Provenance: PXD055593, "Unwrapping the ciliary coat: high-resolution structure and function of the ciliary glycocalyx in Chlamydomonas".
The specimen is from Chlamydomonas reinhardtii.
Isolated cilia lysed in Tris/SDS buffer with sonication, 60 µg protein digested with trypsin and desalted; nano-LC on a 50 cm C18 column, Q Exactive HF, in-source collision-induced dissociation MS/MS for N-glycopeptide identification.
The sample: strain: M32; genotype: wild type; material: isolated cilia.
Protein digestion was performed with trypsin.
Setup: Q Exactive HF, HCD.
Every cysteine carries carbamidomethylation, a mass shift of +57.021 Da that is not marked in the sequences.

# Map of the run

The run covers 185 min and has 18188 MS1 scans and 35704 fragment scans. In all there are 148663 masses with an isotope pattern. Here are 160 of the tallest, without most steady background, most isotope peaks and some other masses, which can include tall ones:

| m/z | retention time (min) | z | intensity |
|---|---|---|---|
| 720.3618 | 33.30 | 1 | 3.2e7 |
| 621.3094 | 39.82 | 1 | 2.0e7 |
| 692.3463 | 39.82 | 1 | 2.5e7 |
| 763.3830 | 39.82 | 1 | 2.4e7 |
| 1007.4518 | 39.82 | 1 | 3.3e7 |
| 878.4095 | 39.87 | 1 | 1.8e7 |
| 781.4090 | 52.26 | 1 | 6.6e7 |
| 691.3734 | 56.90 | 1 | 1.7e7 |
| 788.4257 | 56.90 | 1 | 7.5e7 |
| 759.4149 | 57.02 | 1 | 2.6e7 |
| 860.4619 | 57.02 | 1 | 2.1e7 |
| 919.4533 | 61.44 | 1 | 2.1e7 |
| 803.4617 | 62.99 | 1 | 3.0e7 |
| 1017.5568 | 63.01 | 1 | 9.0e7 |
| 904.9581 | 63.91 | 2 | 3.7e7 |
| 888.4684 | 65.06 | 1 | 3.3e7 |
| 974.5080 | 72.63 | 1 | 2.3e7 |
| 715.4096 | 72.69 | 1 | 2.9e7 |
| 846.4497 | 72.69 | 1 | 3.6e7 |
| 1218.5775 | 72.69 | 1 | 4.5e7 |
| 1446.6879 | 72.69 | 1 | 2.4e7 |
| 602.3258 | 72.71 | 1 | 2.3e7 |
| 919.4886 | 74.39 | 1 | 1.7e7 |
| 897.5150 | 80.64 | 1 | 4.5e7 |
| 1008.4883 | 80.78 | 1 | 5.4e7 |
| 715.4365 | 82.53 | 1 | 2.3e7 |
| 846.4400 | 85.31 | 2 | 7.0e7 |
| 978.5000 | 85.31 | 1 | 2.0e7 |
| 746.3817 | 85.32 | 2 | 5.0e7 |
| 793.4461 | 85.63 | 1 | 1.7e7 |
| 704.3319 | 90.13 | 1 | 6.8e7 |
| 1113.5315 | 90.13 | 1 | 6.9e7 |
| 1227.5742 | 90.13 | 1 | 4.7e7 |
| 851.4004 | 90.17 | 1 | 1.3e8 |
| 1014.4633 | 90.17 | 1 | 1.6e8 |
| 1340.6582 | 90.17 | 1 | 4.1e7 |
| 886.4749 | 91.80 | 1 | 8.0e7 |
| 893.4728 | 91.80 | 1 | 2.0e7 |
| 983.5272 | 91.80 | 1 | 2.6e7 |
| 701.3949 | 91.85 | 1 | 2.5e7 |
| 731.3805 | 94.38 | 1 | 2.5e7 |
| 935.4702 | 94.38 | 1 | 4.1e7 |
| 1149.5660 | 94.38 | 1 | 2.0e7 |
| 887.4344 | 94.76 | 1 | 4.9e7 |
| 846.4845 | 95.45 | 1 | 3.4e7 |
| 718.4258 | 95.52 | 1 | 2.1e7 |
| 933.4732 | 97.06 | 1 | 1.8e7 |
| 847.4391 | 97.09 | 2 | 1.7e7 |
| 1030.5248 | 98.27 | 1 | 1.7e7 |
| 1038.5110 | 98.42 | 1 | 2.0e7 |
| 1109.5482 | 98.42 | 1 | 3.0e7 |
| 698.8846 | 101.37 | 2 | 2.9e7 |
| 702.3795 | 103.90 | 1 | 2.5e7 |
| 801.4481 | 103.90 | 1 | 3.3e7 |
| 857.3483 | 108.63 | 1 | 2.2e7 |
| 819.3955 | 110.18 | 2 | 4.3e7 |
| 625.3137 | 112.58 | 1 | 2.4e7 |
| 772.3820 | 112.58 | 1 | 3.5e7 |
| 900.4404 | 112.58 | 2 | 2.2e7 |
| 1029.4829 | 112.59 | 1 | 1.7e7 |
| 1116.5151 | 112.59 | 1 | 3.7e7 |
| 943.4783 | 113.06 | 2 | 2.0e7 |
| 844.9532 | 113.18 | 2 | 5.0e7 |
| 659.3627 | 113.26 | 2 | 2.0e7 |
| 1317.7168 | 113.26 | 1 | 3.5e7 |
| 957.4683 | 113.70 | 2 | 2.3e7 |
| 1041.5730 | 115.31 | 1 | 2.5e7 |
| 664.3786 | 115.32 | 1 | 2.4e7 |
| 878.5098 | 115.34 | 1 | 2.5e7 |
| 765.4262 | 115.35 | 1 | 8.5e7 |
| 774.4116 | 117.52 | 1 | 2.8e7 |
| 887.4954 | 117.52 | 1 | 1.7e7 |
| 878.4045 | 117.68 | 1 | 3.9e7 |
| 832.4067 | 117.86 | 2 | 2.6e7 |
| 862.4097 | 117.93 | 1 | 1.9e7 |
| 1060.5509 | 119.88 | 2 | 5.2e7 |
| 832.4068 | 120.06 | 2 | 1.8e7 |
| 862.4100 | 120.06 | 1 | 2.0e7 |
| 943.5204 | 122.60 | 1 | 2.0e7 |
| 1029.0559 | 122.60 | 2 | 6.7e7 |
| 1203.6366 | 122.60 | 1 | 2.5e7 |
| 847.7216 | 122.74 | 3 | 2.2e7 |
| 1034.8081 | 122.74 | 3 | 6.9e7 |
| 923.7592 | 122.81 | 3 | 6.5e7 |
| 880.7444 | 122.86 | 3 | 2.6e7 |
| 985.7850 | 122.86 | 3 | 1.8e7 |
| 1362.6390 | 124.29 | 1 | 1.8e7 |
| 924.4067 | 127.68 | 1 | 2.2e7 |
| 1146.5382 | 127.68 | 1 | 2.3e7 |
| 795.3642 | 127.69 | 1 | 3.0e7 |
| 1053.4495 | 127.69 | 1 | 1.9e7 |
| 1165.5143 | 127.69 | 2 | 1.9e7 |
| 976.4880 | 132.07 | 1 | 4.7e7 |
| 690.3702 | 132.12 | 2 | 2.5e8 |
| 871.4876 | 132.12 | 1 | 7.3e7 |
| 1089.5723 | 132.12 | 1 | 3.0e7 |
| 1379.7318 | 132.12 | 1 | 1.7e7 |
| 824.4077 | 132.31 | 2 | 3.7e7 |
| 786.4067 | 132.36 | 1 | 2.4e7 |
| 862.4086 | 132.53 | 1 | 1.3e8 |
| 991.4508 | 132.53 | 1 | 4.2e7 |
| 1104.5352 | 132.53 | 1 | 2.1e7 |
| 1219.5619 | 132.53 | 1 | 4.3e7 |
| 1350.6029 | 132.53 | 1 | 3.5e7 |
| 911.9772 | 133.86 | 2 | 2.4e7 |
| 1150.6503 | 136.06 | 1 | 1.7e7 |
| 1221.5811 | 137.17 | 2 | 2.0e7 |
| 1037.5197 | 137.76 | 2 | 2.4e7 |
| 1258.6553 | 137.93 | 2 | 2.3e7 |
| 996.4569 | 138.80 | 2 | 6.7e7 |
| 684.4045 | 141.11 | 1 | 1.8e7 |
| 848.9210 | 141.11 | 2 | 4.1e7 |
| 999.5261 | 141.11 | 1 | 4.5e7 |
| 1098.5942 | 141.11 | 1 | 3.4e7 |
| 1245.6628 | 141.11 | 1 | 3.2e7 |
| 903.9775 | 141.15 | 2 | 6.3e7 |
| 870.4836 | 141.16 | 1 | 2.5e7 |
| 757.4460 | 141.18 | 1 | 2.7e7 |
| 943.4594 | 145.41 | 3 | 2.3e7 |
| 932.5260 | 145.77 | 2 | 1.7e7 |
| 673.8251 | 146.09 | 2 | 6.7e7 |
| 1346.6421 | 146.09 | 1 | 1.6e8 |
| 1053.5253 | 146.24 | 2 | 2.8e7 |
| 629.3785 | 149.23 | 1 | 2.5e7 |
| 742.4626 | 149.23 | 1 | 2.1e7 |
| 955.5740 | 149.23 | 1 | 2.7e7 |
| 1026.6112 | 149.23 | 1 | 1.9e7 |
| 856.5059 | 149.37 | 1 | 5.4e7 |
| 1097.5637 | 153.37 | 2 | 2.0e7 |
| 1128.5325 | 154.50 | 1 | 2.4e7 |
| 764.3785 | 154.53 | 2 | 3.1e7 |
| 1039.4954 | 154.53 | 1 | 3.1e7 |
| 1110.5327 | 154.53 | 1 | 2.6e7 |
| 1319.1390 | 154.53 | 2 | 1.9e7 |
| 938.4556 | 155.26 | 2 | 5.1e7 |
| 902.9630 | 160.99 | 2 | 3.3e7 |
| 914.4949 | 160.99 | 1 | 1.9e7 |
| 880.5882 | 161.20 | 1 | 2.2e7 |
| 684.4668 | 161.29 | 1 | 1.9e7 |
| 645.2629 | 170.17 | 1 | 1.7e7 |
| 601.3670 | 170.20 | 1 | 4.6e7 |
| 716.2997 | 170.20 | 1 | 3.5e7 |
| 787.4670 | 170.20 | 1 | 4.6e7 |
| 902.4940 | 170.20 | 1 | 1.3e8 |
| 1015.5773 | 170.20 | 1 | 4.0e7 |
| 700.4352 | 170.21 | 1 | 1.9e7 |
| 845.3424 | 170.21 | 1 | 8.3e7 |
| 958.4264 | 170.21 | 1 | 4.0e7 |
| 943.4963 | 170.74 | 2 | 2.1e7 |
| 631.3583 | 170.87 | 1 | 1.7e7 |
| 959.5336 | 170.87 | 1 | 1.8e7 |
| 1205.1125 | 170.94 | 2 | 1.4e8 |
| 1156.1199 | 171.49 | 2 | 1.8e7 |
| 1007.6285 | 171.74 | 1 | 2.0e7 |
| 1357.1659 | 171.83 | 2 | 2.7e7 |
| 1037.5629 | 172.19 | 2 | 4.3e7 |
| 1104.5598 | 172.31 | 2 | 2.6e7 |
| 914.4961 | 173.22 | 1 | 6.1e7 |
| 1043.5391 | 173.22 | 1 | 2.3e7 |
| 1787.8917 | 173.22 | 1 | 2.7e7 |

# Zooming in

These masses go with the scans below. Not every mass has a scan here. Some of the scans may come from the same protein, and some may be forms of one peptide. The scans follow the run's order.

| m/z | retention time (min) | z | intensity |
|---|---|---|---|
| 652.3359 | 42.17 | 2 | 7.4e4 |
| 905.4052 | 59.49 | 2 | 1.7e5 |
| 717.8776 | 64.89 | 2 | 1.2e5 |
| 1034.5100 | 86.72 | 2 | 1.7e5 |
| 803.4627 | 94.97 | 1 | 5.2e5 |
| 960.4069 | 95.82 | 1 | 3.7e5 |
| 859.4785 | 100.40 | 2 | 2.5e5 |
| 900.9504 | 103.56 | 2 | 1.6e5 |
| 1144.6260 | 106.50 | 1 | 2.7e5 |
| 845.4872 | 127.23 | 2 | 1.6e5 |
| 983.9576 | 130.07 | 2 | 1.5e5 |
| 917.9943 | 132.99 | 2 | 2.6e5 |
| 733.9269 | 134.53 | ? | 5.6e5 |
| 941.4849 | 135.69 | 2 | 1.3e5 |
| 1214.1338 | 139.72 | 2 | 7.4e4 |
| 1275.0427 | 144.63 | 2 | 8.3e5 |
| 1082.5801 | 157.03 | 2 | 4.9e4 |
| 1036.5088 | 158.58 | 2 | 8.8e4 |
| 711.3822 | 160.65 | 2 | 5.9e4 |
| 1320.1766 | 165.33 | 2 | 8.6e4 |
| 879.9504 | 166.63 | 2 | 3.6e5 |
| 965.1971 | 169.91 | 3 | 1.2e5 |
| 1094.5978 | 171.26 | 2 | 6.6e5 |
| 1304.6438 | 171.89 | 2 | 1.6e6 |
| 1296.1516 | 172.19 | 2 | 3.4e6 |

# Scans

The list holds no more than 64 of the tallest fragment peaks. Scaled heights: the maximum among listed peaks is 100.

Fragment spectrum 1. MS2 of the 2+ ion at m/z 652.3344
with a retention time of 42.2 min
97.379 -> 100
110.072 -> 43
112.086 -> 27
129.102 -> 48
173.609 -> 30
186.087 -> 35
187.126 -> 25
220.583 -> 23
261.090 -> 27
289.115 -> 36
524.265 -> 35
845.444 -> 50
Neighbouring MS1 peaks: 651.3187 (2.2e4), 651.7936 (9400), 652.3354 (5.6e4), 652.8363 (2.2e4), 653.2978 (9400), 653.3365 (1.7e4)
Rank 1: SSNAVANLRDEK [toss-up, 60%] or other [toss-up, 40%]
Source protein: Uncharacterized protein (CHLRE_02g090050v5, A0A2K3E167), if the peptide is right
Ions assigned: 112.09 R-NH3 immonium; 129.10 y1-H2O; 289.12 b3; 845.44 y7

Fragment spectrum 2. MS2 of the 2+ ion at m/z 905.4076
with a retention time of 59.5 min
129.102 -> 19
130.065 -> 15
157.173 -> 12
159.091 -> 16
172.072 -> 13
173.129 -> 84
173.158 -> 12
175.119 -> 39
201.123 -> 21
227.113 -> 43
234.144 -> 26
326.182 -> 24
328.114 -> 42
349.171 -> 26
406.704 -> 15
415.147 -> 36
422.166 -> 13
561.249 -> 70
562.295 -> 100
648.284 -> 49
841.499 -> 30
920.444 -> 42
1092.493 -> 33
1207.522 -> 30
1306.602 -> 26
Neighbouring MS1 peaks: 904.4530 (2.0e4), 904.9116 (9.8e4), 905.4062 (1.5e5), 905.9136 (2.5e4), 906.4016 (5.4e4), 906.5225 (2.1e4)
Rank 1: TVGGGMVDGDATADGGATTR isolated at M+1 [very likely, 90%]
Source protein: Uncharacterized protein (CHLRE_11g475600v5, A0A2K3D8B9)
Ions assigned: 172.07 int GGG; 173.13 a2; 175.12 y1; 201.12 b2; 562.30 y6; 920.44 y10; 1092.49 y12; 1207.52 y13

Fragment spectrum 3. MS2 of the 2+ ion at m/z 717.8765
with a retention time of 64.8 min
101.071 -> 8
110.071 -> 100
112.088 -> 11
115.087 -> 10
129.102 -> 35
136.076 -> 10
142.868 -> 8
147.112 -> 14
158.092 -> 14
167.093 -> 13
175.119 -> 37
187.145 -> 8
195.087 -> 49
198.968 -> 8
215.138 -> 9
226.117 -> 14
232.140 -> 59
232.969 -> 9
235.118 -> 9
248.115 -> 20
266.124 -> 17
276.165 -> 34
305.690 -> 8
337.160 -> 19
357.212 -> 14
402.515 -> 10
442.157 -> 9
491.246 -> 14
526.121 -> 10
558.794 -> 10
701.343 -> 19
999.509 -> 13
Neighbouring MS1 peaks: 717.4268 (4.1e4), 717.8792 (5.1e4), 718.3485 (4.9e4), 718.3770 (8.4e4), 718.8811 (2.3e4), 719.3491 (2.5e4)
Rank 1: HGAAVNAVALSPDGR [very likely, 90%]
Source protein: Uncharacterized protein (CHLRE_08g382620v5, A0A2K3DI66)
Ions assigned: 110.07 H immonium; 112.09 R-NH3 immonium; 158.09 y1-NH3; 167.09 a2; 175.12 y1; 195.09 b2; 232.14 y2; 248.12 b3-H2O; 266.12 b3; 337.16 b4; 999.51 y10

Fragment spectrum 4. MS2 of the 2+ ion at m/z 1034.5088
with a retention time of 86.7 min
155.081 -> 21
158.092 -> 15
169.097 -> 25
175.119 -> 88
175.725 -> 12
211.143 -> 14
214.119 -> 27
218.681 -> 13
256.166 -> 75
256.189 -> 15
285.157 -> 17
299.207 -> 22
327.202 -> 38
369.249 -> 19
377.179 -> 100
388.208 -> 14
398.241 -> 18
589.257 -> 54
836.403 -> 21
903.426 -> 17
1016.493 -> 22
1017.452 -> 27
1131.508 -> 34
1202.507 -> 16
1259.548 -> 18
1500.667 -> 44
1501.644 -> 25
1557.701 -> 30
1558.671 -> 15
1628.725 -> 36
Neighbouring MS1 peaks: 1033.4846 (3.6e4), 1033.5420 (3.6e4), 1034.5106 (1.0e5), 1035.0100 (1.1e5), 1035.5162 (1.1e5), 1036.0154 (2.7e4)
Rank 1: AAILAAGPGSGAGGGGGSGLPDSDR [near certain, 99%]
Source protein: Cilia- and flagella-associated protein 54 (CFAP54, A8J666)
Ions assigned: 155.08 int GP; 158.09 y1-NH3; 175.12 y1; 211.14 int LP; 256.17 b3; 369.25 b4; 377.18 y3; 589.26 y5; 903.43 y9; 1017.45 y11; 1131.51 y13; 1259.55 y15; 1500.67 y18; 1557.70 y19; 1628.73 y20

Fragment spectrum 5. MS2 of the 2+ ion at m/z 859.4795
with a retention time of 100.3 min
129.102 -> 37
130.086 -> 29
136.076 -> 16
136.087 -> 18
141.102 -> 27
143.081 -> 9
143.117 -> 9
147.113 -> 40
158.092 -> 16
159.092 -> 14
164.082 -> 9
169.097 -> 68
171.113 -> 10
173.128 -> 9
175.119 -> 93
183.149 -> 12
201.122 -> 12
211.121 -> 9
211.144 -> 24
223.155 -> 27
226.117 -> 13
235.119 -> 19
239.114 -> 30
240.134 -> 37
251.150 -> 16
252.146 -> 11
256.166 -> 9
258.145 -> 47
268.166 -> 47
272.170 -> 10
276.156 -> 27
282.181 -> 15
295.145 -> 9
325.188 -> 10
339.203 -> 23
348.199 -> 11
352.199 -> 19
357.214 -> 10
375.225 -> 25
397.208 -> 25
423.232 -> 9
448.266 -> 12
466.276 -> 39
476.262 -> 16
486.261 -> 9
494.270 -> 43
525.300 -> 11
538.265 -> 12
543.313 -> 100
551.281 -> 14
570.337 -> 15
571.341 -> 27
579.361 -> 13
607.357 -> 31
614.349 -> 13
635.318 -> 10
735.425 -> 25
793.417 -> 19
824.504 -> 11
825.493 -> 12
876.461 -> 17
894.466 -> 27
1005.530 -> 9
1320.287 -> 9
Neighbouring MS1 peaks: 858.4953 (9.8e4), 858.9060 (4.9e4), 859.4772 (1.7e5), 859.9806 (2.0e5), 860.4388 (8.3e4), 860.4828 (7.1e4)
Rank 1: AALTHIADTPLAPAVEK [near certain, 99%]
Source protein: Cilia- and flagella-associated protein 54 (CFAP54, A8J666)
Ions assigned: 129.10 y1-H2O; 130.09 y1-NH3; 143.08 b2; 147.11 y1; 240.13 int APA; 256.17 b3; 258.15 y2-H2O; 268.17 int PAV; 276.16 y2; 282.18 int PLA; 339.20 b4-H2O; 352.20 int LTH; 357.21 b4; 375.23 y3; 397.21 b8^2+; 423.23 int ALTH; 466.28 a5; 476.26 b5-H2O; 494.27 b5; 525.30 y5-H2O; 543.31 y5; 579.36 a6; 607.36 b6; 614.35 y6; 793.42 b8; 876.46 b9-H2O; 894.47 b9

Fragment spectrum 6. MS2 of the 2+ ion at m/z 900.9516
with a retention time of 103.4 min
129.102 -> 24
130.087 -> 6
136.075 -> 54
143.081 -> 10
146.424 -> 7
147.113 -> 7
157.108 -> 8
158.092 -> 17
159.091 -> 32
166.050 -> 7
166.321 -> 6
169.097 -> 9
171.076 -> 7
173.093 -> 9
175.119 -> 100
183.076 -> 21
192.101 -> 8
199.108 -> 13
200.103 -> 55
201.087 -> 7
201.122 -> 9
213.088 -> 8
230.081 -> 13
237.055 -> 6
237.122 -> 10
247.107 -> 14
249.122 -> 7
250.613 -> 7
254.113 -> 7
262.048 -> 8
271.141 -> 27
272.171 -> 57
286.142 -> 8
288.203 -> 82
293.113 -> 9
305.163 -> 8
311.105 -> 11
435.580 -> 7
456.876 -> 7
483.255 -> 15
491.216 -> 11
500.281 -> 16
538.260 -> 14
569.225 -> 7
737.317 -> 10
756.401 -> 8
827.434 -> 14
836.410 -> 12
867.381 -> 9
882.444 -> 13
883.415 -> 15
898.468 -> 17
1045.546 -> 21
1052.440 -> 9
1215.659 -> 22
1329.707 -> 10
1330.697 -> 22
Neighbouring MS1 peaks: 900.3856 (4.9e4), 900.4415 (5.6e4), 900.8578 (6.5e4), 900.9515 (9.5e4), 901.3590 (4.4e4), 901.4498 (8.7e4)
Rank 1: AQAAEDGLFAAQQPDLR [near certain, 99%]
Source protein: Cilia- and flagella-associated protein 54 (CFAP54, A8J666)
Ions assigned: 143.08 int AA; 157.11 y1-H2O; 158.09 y1-NH3; 173.09 int AE-CO; 175.12 y1; 183.08 b2-NH3; 200.10 b2; 201.09 int AE; 213.09 int PD; 254.11 b3-NH3; 271.14 b3; 288.20 y2; 483.26 y4-NH3; 500.28 y4; 569.23 b6-NH3; 756.40 y6; 827.43 y7; 898.47 y8; 1045.55 y9; 1215.66 y11

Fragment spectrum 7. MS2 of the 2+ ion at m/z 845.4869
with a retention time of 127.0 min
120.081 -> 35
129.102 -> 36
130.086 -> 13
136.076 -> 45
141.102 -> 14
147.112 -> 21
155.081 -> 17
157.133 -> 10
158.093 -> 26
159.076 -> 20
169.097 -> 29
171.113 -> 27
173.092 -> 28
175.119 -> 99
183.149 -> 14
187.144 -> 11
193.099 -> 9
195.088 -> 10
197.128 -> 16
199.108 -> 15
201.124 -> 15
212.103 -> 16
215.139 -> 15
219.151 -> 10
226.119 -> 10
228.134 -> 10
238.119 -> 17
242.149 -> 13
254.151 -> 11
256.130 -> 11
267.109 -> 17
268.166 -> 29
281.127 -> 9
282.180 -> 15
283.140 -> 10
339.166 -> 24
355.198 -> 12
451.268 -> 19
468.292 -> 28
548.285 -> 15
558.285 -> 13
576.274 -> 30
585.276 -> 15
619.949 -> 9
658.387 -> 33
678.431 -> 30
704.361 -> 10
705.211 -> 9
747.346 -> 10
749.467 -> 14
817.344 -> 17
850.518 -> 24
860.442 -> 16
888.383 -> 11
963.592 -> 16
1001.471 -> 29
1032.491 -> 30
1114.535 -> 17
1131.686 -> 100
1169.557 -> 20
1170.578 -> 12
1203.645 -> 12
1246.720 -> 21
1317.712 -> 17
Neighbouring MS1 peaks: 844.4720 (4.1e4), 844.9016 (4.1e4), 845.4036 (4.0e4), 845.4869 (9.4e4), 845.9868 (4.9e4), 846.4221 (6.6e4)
Rank 1: ATLSADPALTAPLPPVR [near certain, 99%]
Source protein: Cilia- and flagella-associated protein 54 (CFAP54, A8J666)
Ions assigned: 155.08 b2-H2O; 158.09 y1-NH3; 173.09 b2; 175.12 y1; 268.17 b3-H2O; 282.18 int PAL; 355.20 b4-H2O; 451.27 y4-NH3; 468.29 y4; 678.43 y6; 749.47 y7; 850.52 y8; 963.59 y9; 1131.69 y11; 1246.72 y12

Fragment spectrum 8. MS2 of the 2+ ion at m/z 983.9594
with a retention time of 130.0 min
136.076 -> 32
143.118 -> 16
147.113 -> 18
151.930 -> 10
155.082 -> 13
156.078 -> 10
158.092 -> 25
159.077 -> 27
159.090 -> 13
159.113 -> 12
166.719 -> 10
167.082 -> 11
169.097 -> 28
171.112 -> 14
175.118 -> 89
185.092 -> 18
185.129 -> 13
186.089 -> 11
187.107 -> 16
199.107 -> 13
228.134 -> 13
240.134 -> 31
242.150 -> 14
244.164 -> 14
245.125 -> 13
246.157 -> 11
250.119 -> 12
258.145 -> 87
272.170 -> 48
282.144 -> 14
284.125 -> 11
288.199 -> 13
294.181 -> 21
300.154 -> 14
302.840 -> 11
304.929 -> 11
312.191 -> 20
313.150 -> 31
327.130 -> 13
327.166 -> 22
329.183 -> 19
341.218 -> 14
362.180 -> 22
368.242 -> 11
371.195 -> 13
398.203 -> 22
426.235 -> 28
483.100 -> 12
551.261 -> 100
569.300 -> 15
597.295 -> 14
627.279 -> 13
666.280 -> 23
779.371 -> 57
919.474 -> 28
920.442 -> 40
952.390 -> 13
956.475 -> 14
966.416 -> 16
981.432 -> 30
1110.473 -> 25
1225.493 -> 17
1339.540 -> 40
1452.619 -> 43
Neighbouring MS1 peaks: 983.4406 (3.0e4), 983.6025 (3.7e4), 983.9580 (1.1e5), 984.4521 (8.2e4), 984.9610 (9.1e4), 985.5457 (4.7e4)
Rank 1: SGLASVLNDESDLDSAMSR [near certain, 99%]
Source protein: Uncharacterized protein (CHLRE_02g090050v5, A0A2K3E167)
Ions assigned: 143.12 int GL-CO; 158.09 y1-NH3; 159.08 int AS; 159.11 int SV-CO; 169.10 int SV-H2O; 171.11 int GL; 175.12 y1; 185.13 int LA; 187.11 int SV; 228.13 int LN; 240.13 b3-H2O; 242.15 int GLA; 245.13 y2-NH3; 258.15 b3; 329.18 b4; 398.20 b5-H2O; 551.26 y5; 666.28 y6; 779.37 y7; 981.43 y9; 1110.47 y10; 1225.49 y11; 1339.54 y12; 1452.62 y13

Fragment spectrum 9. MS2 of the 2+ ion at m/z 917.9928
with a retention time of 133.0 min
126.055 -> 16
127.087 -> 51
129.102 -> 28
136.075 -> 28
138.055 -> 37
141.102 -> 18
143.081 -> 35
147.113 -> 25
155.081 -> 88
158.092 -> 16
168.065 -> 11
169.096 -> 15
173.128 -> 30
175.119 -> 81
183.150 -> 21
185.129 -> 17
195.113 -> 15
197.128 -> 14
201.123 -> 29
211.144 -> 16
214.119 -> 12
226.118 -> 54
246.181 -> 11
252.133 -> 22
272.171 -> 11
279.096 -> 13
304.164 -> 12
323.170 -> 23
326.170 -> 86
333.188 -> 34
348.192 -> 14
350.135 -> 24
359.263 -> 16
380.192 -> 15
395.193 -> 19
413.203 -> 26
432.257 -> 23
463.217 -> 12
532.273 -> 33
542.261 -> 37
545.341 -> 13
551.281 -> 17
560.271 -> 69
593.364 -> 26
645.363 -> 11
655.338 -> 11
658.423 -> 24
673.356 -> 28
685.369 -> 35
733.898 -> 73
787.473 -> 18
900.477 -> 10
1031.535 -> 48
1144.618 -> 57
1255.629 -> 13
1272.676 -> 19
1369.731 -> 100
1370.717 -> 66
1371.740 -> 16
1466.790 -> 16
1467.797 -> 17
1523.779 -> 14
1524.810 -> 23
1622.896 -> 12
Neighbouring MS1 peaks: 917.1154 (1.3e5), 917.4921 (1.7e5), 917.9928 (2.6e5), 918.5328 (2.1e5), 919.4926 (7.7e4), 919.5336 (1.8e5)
Rank 1: AAAPGPPQLDEELLVASR isolated at M+1 [near certain, 99%]
Source protein: Uncharacterized protein (CHLRE_11g475600v5, A0A2K3D8B9)
Ions assigned: 143.08 b2; 158.09 y1-NH3; 175.12 y1; 214.12 b3; 226.12 int APG; 252.13 int PGP; 323.17 int PPQ; 333.19 y3; 380.19 int GPPQ; 432.26 y4; 545.34 y5; 551.28 int PPQLD; 658.42 y6; 685.37 y12^2+; 733.90 y13^2+; 787.47 y7; 1031.54 y9; 1144.62 y10; 1272.68 y11; 1369.73 y12; 1466.79 y13; 1467.80 y13 iso1

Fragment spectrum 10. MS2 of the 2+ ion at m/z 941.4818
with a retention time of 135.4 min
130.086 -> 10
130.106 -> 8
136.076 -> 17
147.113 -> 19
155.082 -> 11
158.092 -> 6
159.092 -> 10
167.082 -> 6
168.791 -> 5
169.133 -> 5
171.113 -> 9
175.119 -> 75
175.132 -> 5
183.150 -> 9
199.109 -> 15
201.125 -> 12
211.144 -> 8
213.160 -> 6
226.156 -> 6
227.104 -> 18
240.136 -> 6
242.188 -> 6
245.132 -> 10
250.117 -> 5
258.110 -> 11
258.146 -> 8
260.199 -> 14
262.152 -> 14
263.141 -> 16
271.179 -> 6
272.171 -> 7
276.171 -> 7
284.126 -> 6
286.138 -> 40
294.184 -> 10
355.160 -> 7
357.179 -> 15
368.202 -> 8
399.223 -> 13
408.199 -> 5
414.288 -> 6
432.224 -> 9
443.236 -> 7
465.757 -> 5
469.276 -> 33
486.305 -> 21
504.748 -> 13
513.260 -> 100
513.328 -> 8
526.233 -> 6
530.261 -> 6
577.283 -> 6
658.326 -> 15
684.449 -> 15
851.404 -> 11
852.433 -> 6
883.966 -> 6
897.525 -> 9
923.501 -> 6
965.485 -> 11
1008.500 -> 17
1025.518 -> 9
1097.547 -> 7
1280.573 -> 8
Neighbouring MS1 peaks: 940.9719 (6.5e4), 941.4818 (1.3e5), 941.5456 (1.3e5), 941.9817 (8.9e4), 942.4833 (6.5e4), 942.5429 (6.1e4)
Rank 1: DGLLMVIDPNRPEQER [near certain, 99%]
Source protein: Intraflagellar transport protein 22 (FAP9, A8HME3)
Ions assigned: 158.09 y1-NH3; 175.12 y1; 258.15 a3; 286.14 b3; 355.16 int PEQ; 368.20 int PNR; 399.22 b4; 432.22 y3; 504.75 y8-NH3^2+; 513.26 y8^2+; 530.26 b5; 658.33 y5; 883.97 y15^2+; 1008.50 y8-NH3; 1025.52 y8

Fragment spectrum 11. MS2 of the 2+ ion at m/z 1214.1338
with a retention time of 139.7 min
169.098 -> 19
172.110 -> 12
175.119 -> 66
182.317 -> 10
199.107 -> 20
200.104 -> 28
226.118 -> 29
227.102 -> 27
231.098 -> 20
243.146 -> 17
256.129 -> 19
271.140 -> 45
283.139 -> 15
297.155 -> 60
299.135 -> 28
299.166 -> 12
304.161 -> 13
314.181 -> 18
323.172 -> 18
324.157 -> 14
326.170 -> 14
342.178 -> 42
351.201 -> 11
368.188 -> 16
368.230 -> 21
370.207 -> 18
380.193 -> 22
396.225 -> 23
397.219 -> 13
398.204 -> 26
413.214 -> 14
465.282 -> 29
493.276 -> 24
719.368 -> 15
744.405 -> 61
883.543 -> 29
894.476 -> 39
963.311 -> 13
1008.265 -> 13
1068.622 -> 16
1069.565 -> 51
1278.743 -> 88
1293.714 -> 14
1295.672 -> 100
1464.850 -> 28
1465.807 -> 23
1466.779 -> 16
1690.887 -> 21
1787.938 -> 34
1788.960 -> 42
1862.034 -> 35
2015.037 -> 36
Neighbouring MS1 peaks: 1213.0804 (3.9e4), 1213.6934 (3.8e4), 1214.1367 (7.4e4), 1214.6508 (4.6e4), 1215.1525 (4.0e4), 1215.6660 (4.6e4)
Rank 1: GAAAAAPEPPGAGLPEPVEPVMLER isolated at M+1 [very likely, 90%]
Source protein: Cilia- and flagella-associated protein 54 (CFAP54, A8J666)
Ions assigned: 172.11 a3; 175.12 y1; 200.10 b3; 226.12 int PGA; 243.15 a4; 271.14 b4; 283.14 int PGAG; 304.16 y2; 314.18 a5; 323.17 int PPGA; 324.16 int PEP; 326.17 int EPV; 342.18 b5; 380.19 int PPGAG; 396.23 int PGAGL; 413.21 b6; 493.28 int PPGAGL; 744.41 y6; 894.48 y17^2+; 1069.57 y9; 1295.67 y11; 1690.89 y16; 1787.94 y17

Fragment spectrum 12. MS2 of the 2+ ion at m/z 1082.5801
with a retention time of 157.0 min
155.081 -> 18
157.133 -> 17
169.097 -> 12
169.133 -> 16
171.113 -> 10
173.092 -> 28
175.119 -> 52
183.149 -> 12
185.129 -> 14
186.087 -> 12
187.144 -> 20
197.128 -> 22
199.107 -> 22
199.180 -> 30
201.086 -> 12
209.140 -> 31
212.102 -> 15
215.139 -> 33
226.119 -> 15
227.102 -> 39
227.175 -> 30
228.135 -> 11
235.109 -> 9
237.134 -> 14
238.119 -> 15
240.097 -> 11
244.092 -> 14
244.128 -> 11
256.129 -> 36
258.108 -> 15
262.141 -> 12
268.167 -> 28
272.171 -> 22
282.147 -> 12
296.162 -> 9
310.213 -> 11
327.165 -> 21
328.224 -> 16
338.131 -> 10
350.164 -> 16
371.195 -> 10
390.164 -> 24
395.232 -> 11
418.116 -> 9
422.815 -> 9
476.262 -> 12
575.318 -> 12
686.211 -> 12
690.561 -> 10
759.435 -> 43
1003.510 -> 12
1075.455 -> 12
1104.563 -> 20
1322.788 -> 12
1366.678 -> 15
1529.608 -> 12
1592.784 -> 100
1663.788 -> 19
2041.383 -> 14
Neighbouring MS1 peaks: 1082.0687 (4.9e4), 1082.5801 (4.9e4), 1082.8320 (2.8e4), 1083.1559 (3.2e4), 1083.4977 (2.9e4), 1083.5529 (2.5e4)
Rank 1: LLTATAPEYVTEDLAGLTER isolated at M+1 [very likely, 90%]
Source protein: Uncharacterized protein (CHLRE_11g475600v5, A0A2K3D8B9)
Ions assigned: 175.12 y1; 199.18 a2; 226.12 int ATA-H2O; 227.18 b2; 244.13 int ATA; 310.21 b3-H2O; 328.22 b3; 390.16 int PEY; 575.32 y5; 759.44 y7; 1003.51 y9; 1104.56 y10; 1366.68 y12; 1592.78 y14

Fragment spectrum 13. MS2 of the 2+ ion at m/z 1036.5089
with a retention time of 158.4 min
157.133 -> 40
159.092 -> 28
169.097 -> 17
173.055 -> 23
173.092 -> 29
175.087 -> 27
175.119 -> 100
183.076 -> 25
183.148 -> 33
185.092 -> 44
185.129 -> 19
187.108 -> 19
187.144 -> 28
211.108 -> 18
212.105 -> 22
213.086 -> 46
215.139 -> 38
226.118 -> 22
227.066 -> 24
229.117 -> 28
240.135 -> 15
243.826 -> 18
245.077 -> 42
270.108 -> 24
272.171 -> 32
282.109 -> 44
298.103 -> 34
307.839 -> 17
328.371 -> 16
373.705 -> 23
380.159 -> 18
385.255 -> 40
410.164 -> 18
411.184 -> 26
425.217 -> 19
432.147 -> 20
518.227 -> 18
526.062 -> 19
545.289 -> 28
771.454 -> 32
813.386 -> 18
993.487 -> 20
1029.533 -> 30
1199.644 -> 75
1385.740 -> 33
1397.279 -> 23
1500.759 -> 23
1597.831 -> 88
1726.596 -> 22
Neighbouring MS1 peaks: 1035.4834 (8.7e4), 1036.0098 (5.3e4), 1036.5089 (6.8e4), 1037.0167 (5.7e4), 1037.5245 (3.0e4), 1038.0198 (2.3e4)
Rank 1: EADGTPDSVGLEELICPLR isolated at M+1 [near certain, 98%]
Source protein: Uncharacterized protein (CHLRE_11g475600v5, A0A2K3D8B9)
Ions assigned: 173.09 a2; 175.12 y1; 183.08 b2-H2O; 298.10 b3-H2O; 385.26 y3; 545.29 y4; 771.45 y6; 1029.53 y8; 1199.64 y10; 1385.74 y12; 1500.76 y13; 1597.83 y14

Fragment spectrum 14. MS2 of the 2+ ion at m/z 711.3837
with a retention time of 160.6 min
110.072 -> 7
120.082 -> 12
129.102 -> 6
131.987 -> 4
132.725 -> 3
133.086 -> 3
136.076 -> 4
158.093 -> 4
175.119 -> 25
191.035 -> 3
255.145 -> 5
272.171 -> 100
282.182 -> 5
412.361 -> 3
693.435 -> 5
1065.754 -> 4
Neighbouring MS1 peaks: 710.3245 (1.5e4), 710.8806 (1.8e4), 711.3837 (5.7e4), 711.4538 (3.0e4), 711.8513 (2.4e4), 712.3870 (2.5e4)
Rank 1: unassigned

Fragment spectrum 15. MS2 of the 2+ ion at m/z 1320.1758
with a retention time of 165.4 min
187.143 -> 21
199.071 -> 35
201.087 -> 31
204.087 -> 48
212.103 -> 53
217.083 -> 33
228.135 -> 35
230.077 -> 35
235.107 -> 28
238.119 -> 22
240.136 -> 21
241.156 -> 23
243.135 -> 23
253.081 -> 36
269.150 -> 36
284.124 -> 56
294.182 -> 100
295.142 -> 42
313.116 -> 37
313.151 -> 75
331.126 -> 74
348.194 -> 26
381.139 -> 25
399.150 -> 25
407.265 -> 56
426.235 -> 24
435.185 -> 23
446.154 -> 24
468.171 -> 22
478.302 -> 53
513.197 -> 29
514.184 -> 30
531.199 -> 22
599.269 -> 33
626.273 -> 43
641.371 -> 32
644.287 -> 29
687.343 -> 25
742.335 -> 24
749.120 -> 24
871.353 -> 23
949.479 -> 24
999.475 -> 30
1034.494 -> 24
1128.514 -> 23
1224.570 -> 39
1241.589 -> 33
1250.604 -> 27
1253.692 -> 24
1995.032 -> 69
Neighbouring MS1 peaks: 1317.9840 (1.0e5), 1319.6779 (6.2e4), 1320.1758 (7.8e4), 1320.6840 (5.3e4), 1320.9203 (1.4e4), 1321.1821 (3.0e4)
Rank 1: EATDNLPNTLSNDEKLELYALFK isolated at M+1 [very likely, 90%]
Source protein: Uncharacterized protein (CHLRE_02g118850v5, A8JGS4)
Ions assigned: 201.09 b2; 284.12 b3-H2O; 294.18 y2; 295.14 int PNT-H2O; 313.12 int TDN-H2O; 313.15 int PNT; 331.13 int TDN; 348.19 int LYA; 399.15 b4-H2O; 407.27 y3; 426.24 int LPNT; 446.15 int SNDE; 478.30 y4; 513.20 b5-H2O; 514.18 b5-NH3; 531.20 b5; 626.27 b6-H2O; 641.37 y5; 644.29 b6; 999.48 b18^2+; 1253.69 y10; 1995.03 y17

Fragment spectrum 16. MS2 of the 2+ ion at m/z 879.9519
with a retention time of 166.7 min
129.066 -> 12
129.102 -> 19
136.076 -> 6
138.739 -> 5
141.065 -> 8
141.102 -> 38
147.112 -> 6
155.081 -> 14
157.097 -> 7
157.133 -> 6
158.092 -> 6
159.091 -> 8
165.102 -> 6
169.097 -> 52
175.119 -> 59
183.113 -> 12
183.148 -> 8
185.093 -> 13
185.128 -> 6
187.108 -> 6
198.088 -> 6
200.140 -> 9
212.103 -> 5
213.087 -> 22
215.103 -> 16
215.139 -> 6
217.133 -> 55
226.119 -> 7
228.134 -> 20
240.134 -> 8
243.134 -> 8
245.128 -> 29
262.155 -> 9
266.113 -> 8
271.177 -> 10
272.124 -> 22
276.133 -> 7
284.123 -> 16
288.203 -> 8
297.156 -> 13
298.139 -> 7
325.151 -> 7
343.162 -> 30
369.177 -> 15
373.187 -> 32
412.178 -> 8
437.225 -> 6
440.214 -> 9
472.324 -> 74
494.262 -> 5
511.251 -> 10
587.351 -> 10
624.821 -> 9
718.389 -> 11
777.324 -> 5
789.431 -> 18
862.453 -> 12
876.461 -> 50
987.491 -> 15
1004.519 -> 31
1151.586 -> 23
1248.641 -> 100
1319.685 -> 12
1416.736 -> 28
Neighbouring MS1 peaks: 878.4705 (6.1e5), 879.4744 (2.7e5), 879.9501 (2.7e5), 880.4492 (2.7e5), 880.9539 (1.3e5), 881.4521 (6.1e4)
Rank 1: AGVDPAPFQSAMDALIR [near certain, 99%]
Source protein: Cilia- and flagella-associated protein 54 (CFAP54, A8J666)
Ions assigned: 129.07 b2; 129.10 int GV-CO; 141.10 int PA-CO; 157.10 int GV; 157.13 int AL-CO; 158.09 y1-NH3; 169.10 int PA; 175.12 y1; 185.09 int DP-CO; 185.13 int AL; 187.11 int VD-CO; 200.14 a3; 213.09 int DP; 215.10 int VD; 217.13 int PF-CO; 228.13 b3; 245.13 int PF; 271.18 y2-NH3; 272.12 int GVD; 276.13 int FQ; 284.12 int DPA; 288.20 y2; 325.15 b4-H2O; 343.16 b4; 369.18 int GVDP; 373.19 int PFQ; 440.21 b5; 472.32 y4; 511.25 b6; 587.35 y5; 624.82 y11^2+; 718.39 y6; 789.43 y7; 876.46 y8; 987.49 y9-NH3; 1004.52 y9; 1151.59 y10; 1248.64 y11; 1319.69 y12; 1416.74 y13

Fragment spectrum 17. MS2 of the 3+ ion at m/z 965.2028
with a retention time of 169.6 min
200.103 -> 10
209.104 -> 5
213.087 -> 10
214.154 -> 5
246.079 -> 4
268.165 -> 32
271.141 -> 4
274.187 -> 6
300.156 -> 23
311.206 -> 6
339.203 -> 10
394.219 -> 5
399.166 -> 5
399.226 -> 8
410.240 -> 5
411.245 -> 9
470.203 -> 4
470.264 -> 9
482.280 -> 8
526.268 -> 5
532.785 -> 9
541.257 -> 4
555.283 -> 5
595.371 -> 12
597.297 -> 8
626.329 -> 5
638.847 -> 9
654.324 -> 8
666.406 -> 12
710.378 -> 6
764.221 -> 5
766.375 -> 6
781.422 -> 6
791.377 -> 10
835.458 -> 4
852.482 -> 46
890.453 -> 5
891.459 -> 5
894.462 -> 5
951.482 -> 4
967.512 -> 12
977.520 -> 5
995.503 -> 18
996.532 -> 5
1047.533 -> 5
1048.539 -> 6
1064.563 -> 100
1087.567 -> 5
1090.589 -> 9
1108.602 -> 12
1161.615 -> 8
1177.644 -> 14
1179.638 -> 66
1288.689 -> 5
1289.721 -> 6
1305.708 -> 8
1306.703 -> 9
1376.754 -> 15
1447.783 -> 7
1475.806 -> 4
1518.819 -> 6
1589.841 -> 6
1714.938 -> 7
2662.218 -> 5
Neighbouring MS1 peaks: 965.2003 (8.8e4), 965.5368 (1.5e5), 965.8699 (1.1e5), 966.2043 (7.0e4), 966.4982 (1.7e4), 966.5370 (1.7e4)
Rank 1: ADLVALSSHTLAPVAAAQLPDWALAHVR [near certain, 99%]
Source protein: Cilia- and flagella-associated protein 54 (CFAP54, A8J666)
Ions assigned: 200.10 int AQ; 209.10 int AH; 213.09 int PD; 268.17 int APV; 271.14 int AAQ; 274.19 y2; 300.16 b3; 339.20 int QLP; 394.22 y3-NH3; 399.17 int PDW; 399.23 b4; 410.24 int AQLP; 411.25 y3; 470.20 int PDWA; 470.26 b5; 482.28 y4; 532.79 y9^2+; 595.37 y5; 638.85 b13^2+; 654.32 int PDWALA; 666.41 y6; 835.46 y7-NH3; 852.48 y7; 894.46 b9; 967.51 y8; 1047.53 y9-NH3; 1048.54 y9-NH3 iso1; 1064.56 y9; 1090.59 b11-H2O; 1108.60 b11; 1161.62 b12-H2O; 1177.64 y10; 1179.64 b12; 1288.69 y11-NH3; 1305.71 y11; 1306.70 y11 iso1; 1376.75 y12; 1447.78 y13; 1518.82 y14; 1714.94 y16

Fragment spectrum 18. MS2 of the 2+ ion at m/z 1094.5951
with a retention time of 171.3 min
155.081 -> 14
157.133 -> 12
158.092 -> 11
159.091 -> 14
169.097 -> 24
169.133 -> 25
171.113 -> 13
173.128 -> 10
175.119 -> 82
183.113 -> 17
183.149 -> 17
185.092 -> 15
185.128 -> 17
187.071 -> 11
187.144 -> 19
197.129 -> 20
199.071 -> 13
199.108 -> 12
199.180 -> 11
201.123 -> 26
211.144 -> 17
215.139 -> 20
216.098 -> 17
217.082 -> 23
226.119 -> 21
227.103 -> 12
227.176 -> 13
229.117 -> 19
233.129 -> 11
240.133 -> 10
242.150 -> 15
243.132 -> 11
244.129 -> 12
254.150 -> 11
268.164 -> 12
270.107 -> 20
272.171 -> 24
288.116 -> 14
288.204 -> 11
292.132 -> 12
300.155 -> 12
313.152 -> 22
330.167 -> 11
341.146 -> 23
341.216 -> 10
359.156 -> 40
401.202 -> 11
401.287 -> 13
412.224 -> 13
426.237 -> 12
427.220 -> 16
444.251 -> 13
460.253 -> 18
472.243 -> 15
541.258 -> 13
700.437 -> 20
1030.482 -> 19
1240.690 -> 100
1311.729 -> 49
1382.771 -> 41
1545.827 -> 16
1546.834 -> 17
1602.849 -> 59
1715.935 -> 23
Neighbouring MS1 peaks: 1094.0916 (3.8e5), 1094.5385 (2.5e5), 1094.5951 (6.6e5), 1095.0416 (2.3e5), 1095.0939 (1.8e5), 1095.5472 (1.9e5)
Rank 1: AATDILGYAAPSQVELGELLR isolated at M+1 [near certain, 99%]
Source protein: Cilia- and flagella-associated protein 54 (CFAP54, A8J666)
Ions assigned: 158.09 y1-NH3; 169.10 int AP; 171.11 int LG; 175.12 y1; 185.09 int PS; 187.07 int GE; 199.07 int TD-H2O; 199.18 int IL-CO; 201.12 int DI-CO; 215.14 int EL-CO; 216.10 int SQ; 217.08 int TD; 226.12 b3-H2O; 227.18 int IL; 229.12 int DI; 240.13 int AAP; 243.13 int EL; 244.13 b3; 288.20 y2; 292.13 int GYA; 300.16 int ELG; 313.15 int PSQ; 330.17 int TDI; 341.15 b4-H2O; 359.16 b4; 401.20 int ATDI; 401.29 y3; 472.24 b5; 541.26 int PSQVE; 700.44 y6; 1240.69 y11; 1311.73 y12; 1382.77 y13; 1545.83 y14; 1546.83 y14 iso1; 1602.85 y15; 1715.94 y16

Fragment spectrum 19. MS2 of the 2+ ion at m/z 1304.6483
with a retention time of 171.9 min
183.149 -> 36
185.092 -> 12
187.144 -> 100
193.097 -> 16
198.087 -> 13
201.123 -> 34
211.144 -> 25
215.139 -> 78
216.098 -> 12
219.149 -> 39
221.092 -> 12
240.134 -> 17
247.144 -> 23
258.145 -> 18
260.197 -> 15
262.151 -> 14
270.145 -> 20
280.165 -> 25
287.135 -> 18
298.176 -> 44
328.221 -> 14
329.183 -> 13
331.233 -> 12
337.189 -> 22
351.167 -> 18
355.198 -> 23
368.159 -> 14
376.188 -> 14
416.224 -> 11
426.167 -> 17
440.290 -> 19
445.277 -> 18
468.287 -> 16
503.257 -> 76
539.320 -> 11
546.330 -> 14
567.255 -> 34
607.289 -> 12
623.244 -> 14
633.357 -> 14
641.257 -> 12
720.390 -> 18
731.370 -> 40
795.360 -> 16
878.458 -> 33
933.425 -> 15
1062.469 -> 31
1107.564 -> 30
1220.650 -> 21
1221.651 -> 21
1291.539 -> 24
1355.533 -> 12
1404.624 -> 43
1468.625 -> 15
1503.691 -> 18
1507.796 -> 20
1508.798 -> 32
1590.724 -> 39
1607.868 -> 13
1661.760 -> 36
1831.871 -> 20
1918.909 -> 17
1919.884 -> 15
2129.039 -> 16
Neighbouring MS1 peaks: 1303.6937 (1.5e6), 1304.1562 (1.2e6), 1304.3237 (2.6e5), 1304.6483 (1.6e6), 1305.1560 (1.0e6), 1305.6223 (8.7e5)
Rank 1: TIISPLSGLASVLNDESDLDSAM[+15.9949]SR isolated at M+1 [likely, 80%] or other [long shot, 20%]
Source protein: Uncharacterized protein (CHLRE_02g090050v5, A0A2K3E167), if the peptide is right
Ions assigned: 187.14 a2; 215.14 b2; 262.15 y2; 328.22 b3; 416.22 y4-CH4SO; 503.26 y5-CH4SO; 567.26 y5; 731.37 y7-CH4SO; 795.36 y7; 933.43 y9-CH4SO; 1062.47 y10-CH4SO; 1291.54 y12-CH4SO; 1355.53 y12; 1404.62 y13-CH4SO; 1468.63 y13; 1503.69 y14-CH4SO; 1590.72 y15-CH4SO; 1661.76 y16-CH4SO; 1831.87 y18-CH4SO; 2129.04 y21-CH4SO

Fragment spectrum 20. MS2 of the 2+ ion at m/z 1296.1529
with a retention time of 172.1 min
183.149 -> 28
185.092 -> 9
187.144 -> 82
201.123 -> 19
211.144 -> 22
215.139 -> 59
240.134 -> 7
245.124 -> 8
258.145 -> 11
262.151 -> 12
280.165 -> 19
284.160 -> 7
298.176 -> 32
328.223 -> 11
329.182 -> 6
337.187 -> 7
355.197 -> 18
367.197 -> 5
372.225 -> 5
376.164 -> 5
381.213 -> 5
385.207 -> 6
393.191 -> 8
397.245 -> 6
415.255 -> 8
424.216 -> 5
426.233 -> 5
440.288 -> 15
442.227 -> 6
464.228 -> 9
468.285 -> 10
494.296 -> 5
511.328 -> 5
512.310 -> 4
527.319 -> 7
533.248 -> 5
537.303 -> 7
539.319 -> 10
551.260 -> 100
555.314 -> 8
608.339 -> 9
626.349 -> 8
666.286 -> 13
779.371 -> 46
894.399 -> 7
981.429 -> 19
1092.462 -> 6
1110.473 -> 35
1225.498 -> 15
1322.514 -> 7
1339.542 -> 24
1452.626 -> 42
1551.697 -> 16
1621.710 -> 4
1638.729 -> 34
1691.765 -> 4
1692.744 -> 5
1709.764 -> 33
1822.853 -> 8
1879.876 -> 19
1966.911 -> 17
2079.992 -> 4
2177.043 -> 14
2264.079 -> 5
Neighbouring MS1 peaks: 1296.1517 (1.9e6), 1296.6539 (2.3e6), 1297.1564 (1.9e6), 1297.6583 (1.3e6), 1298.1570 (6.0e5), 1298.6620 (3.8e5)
Compared with scan 8, this peptide measures about 624.39 Da heavier. Shared peaks include that scan's y5, y6, y7, y9, y10, y11, y12 and y13.
Rank 1: TIISPLSGLASVLNDESDLDSAMSR [near certain, 99%]
Source protein: Uncharacterized protein (CHLRE_02g090050v5, A0A2K3E167)
Ions assigned: 183.15 int PL-CO; 185.09 int SP; 187.14 a2; 201.12 int IS; 211.14 int PL; 215.14 b2; 240.13 int LSG-H2O; 245.12 y2-NH3; 258.15 int LSG; 262.15 y2; 280.17 int ISP-H2O; 298.18 int ISP; 328.22 b3; 329.18 int SGLA; 355.20 int PLSG; 376.16 y3-NH3; 385.21 int SPLS; 393.19 y3; 397.25 b4-H2O; 415.26 b4; 442.23 int VLND; 464.23 y4; 468.29 int PLSGL; 494.30 b5-H2O; 512.31 b5; 533.25 y5-H2O; 539.32 int PLSGLA; 551.26 y5; 666.29 y6; 779.37 y7; 894.40 y8; 981.43 y9; 1092.46 y10-H2O; 1110.47 y10; 1225.50 y11; 1322.51 y12-NH3; 1339.54 y12; 1452.63 y13; 1551.70 y14; 1621.71 y15-NH3; 1638.73 y15; 1691.77 y16-H2O; 1692.74 y16-NH3; 1709.76 y16; 1822.85 y17; 1879.88 y18; 1966.91 y19; 2079.99 y20; 2177.04 y21; 2264.08 y22

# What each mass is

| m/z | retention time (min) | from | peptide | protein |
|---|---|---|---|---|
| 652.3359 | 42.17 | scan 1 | SSNAVANLRDEK (uncertain) | Uncharacterized protein (A0A2K3E167), if the peptide is right |
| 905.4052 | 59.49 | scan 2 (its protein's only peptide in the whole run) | TVGGGMVDGDATADGGATTR isolated at M+1 | Uncharacterized protein (A0A2K3D8B9) (rests on one peptide) |
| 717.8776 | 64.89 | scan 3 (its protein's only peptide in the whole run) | HGAAVNAVALSPDGR | Uncharacterized protein (A0A2K3DI66) (rests on one peptide) |
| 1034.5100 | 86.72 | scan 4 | AAILAAGPGSGAGGGGGSGLPDSDR | CFAP54 |
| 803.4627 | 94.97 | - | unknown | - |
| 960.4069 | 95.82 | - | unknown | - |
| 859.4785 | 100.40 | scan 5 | AALTHIADTPLAPAVEK | CFAP54 |
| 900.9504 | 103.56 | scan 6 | AQAAEDGLFAAQQPDLR | CFAP54 |
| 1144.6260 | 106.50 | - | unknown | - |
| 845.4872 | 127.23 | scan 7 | ATLSADPALTAPLPPVR | CFAP54 |
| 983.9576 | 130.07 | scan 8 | SGLASVLNDESDLDSAMSR | Uncharacterized protein (A0A2K3E167) |
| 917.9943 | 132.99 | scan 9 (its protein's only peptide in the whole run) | AAAPGPPQLDEELLVASR isolated at M+1 | Uncharacterized protein (A0A2K3D8B9) (rests on one peptide) |
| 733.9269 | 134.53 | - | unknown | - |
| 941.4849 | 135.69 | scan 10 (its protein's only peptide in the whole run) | DGLLMVIDPNRPEQER | FAP9 (rests on one peptide) |
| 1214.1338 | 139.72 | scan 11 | GAAAAAPEPPGAGLPEPVEPVMLER isolated at M+1 | CFAP54 |
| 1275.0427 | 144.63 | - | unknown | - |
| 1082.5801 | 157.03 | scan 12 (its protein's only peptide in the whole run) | LLTATAPEYVTEDLAGLTER isolated at M+1 | Uncharacterized protein (A0A2K3D8B9) (rests on one peptide) |
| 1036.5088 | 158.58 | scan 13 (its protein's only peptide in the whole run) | EADGTPDSVGLEELICPLR isolated at M+1 | Uncharacterized protein (A0A2K3D8B9) (rests on one peptide) |
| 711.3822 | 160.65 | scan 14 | unknown | - |
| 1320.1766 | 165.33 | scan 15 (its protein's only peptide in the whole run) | EATDNLPNTLSNDEKLELYALFK isolated at M+1 | Uncharacterized protein (A8JGS4) (rests on one peptide) |
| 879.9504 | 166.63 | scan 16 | AGVDPAPFQSAMDALIR | CFAP54 |
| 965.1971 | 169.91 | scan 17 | ADLVALSSHTLAPVAAAQLPDWALAHVR | CFAP54 |
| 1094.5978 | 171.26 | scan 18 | AATDILGYAAPSQVELGELLR isolated at M+1 | CFAP54 |
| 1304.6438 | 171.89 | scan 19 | TIISPLSGLASVLNDESDLDSAM[+15.9949]SR isolated at M+1 (uncertain) | Uncharacterized protein (A0A2K3E167), if the peptide is right |
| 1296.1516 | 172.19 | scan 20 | TIISPLSGLASVLNDESDLDSAMSR | Uncharacterized protein (A0A2K3E167) |

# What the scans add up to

- Scans 2, 9, 12 and 13: 4 peptides of Uncharacterized protein (CHLRE_11g475600v5, A0A2K3D8B9). These scans cover residues 1044-1063, 2114-2132, 2254-2271 and 2933-2952 of its 3707 residues.
- Scans 4, 5, 6, 7, 11, 16, 17 and 18: 8 peptides of Cilia- and flagella-associated protein 54 (CFAP54, A8J666). These scans cover residues 888-904, 1488-1504, 1739-1755, 1796-1820, 2124-2140, 2194-2218, 2724-2751 and 2978-2998 of its 3081 residues.
- Scans 8 and 20: 2 peptides of Uncharacterized protein (CHLRE_02g090050v5, A0A2K3E167). These scans cover residues 362-386 of its 856 residues. Scans 1 and 19 may belong here too.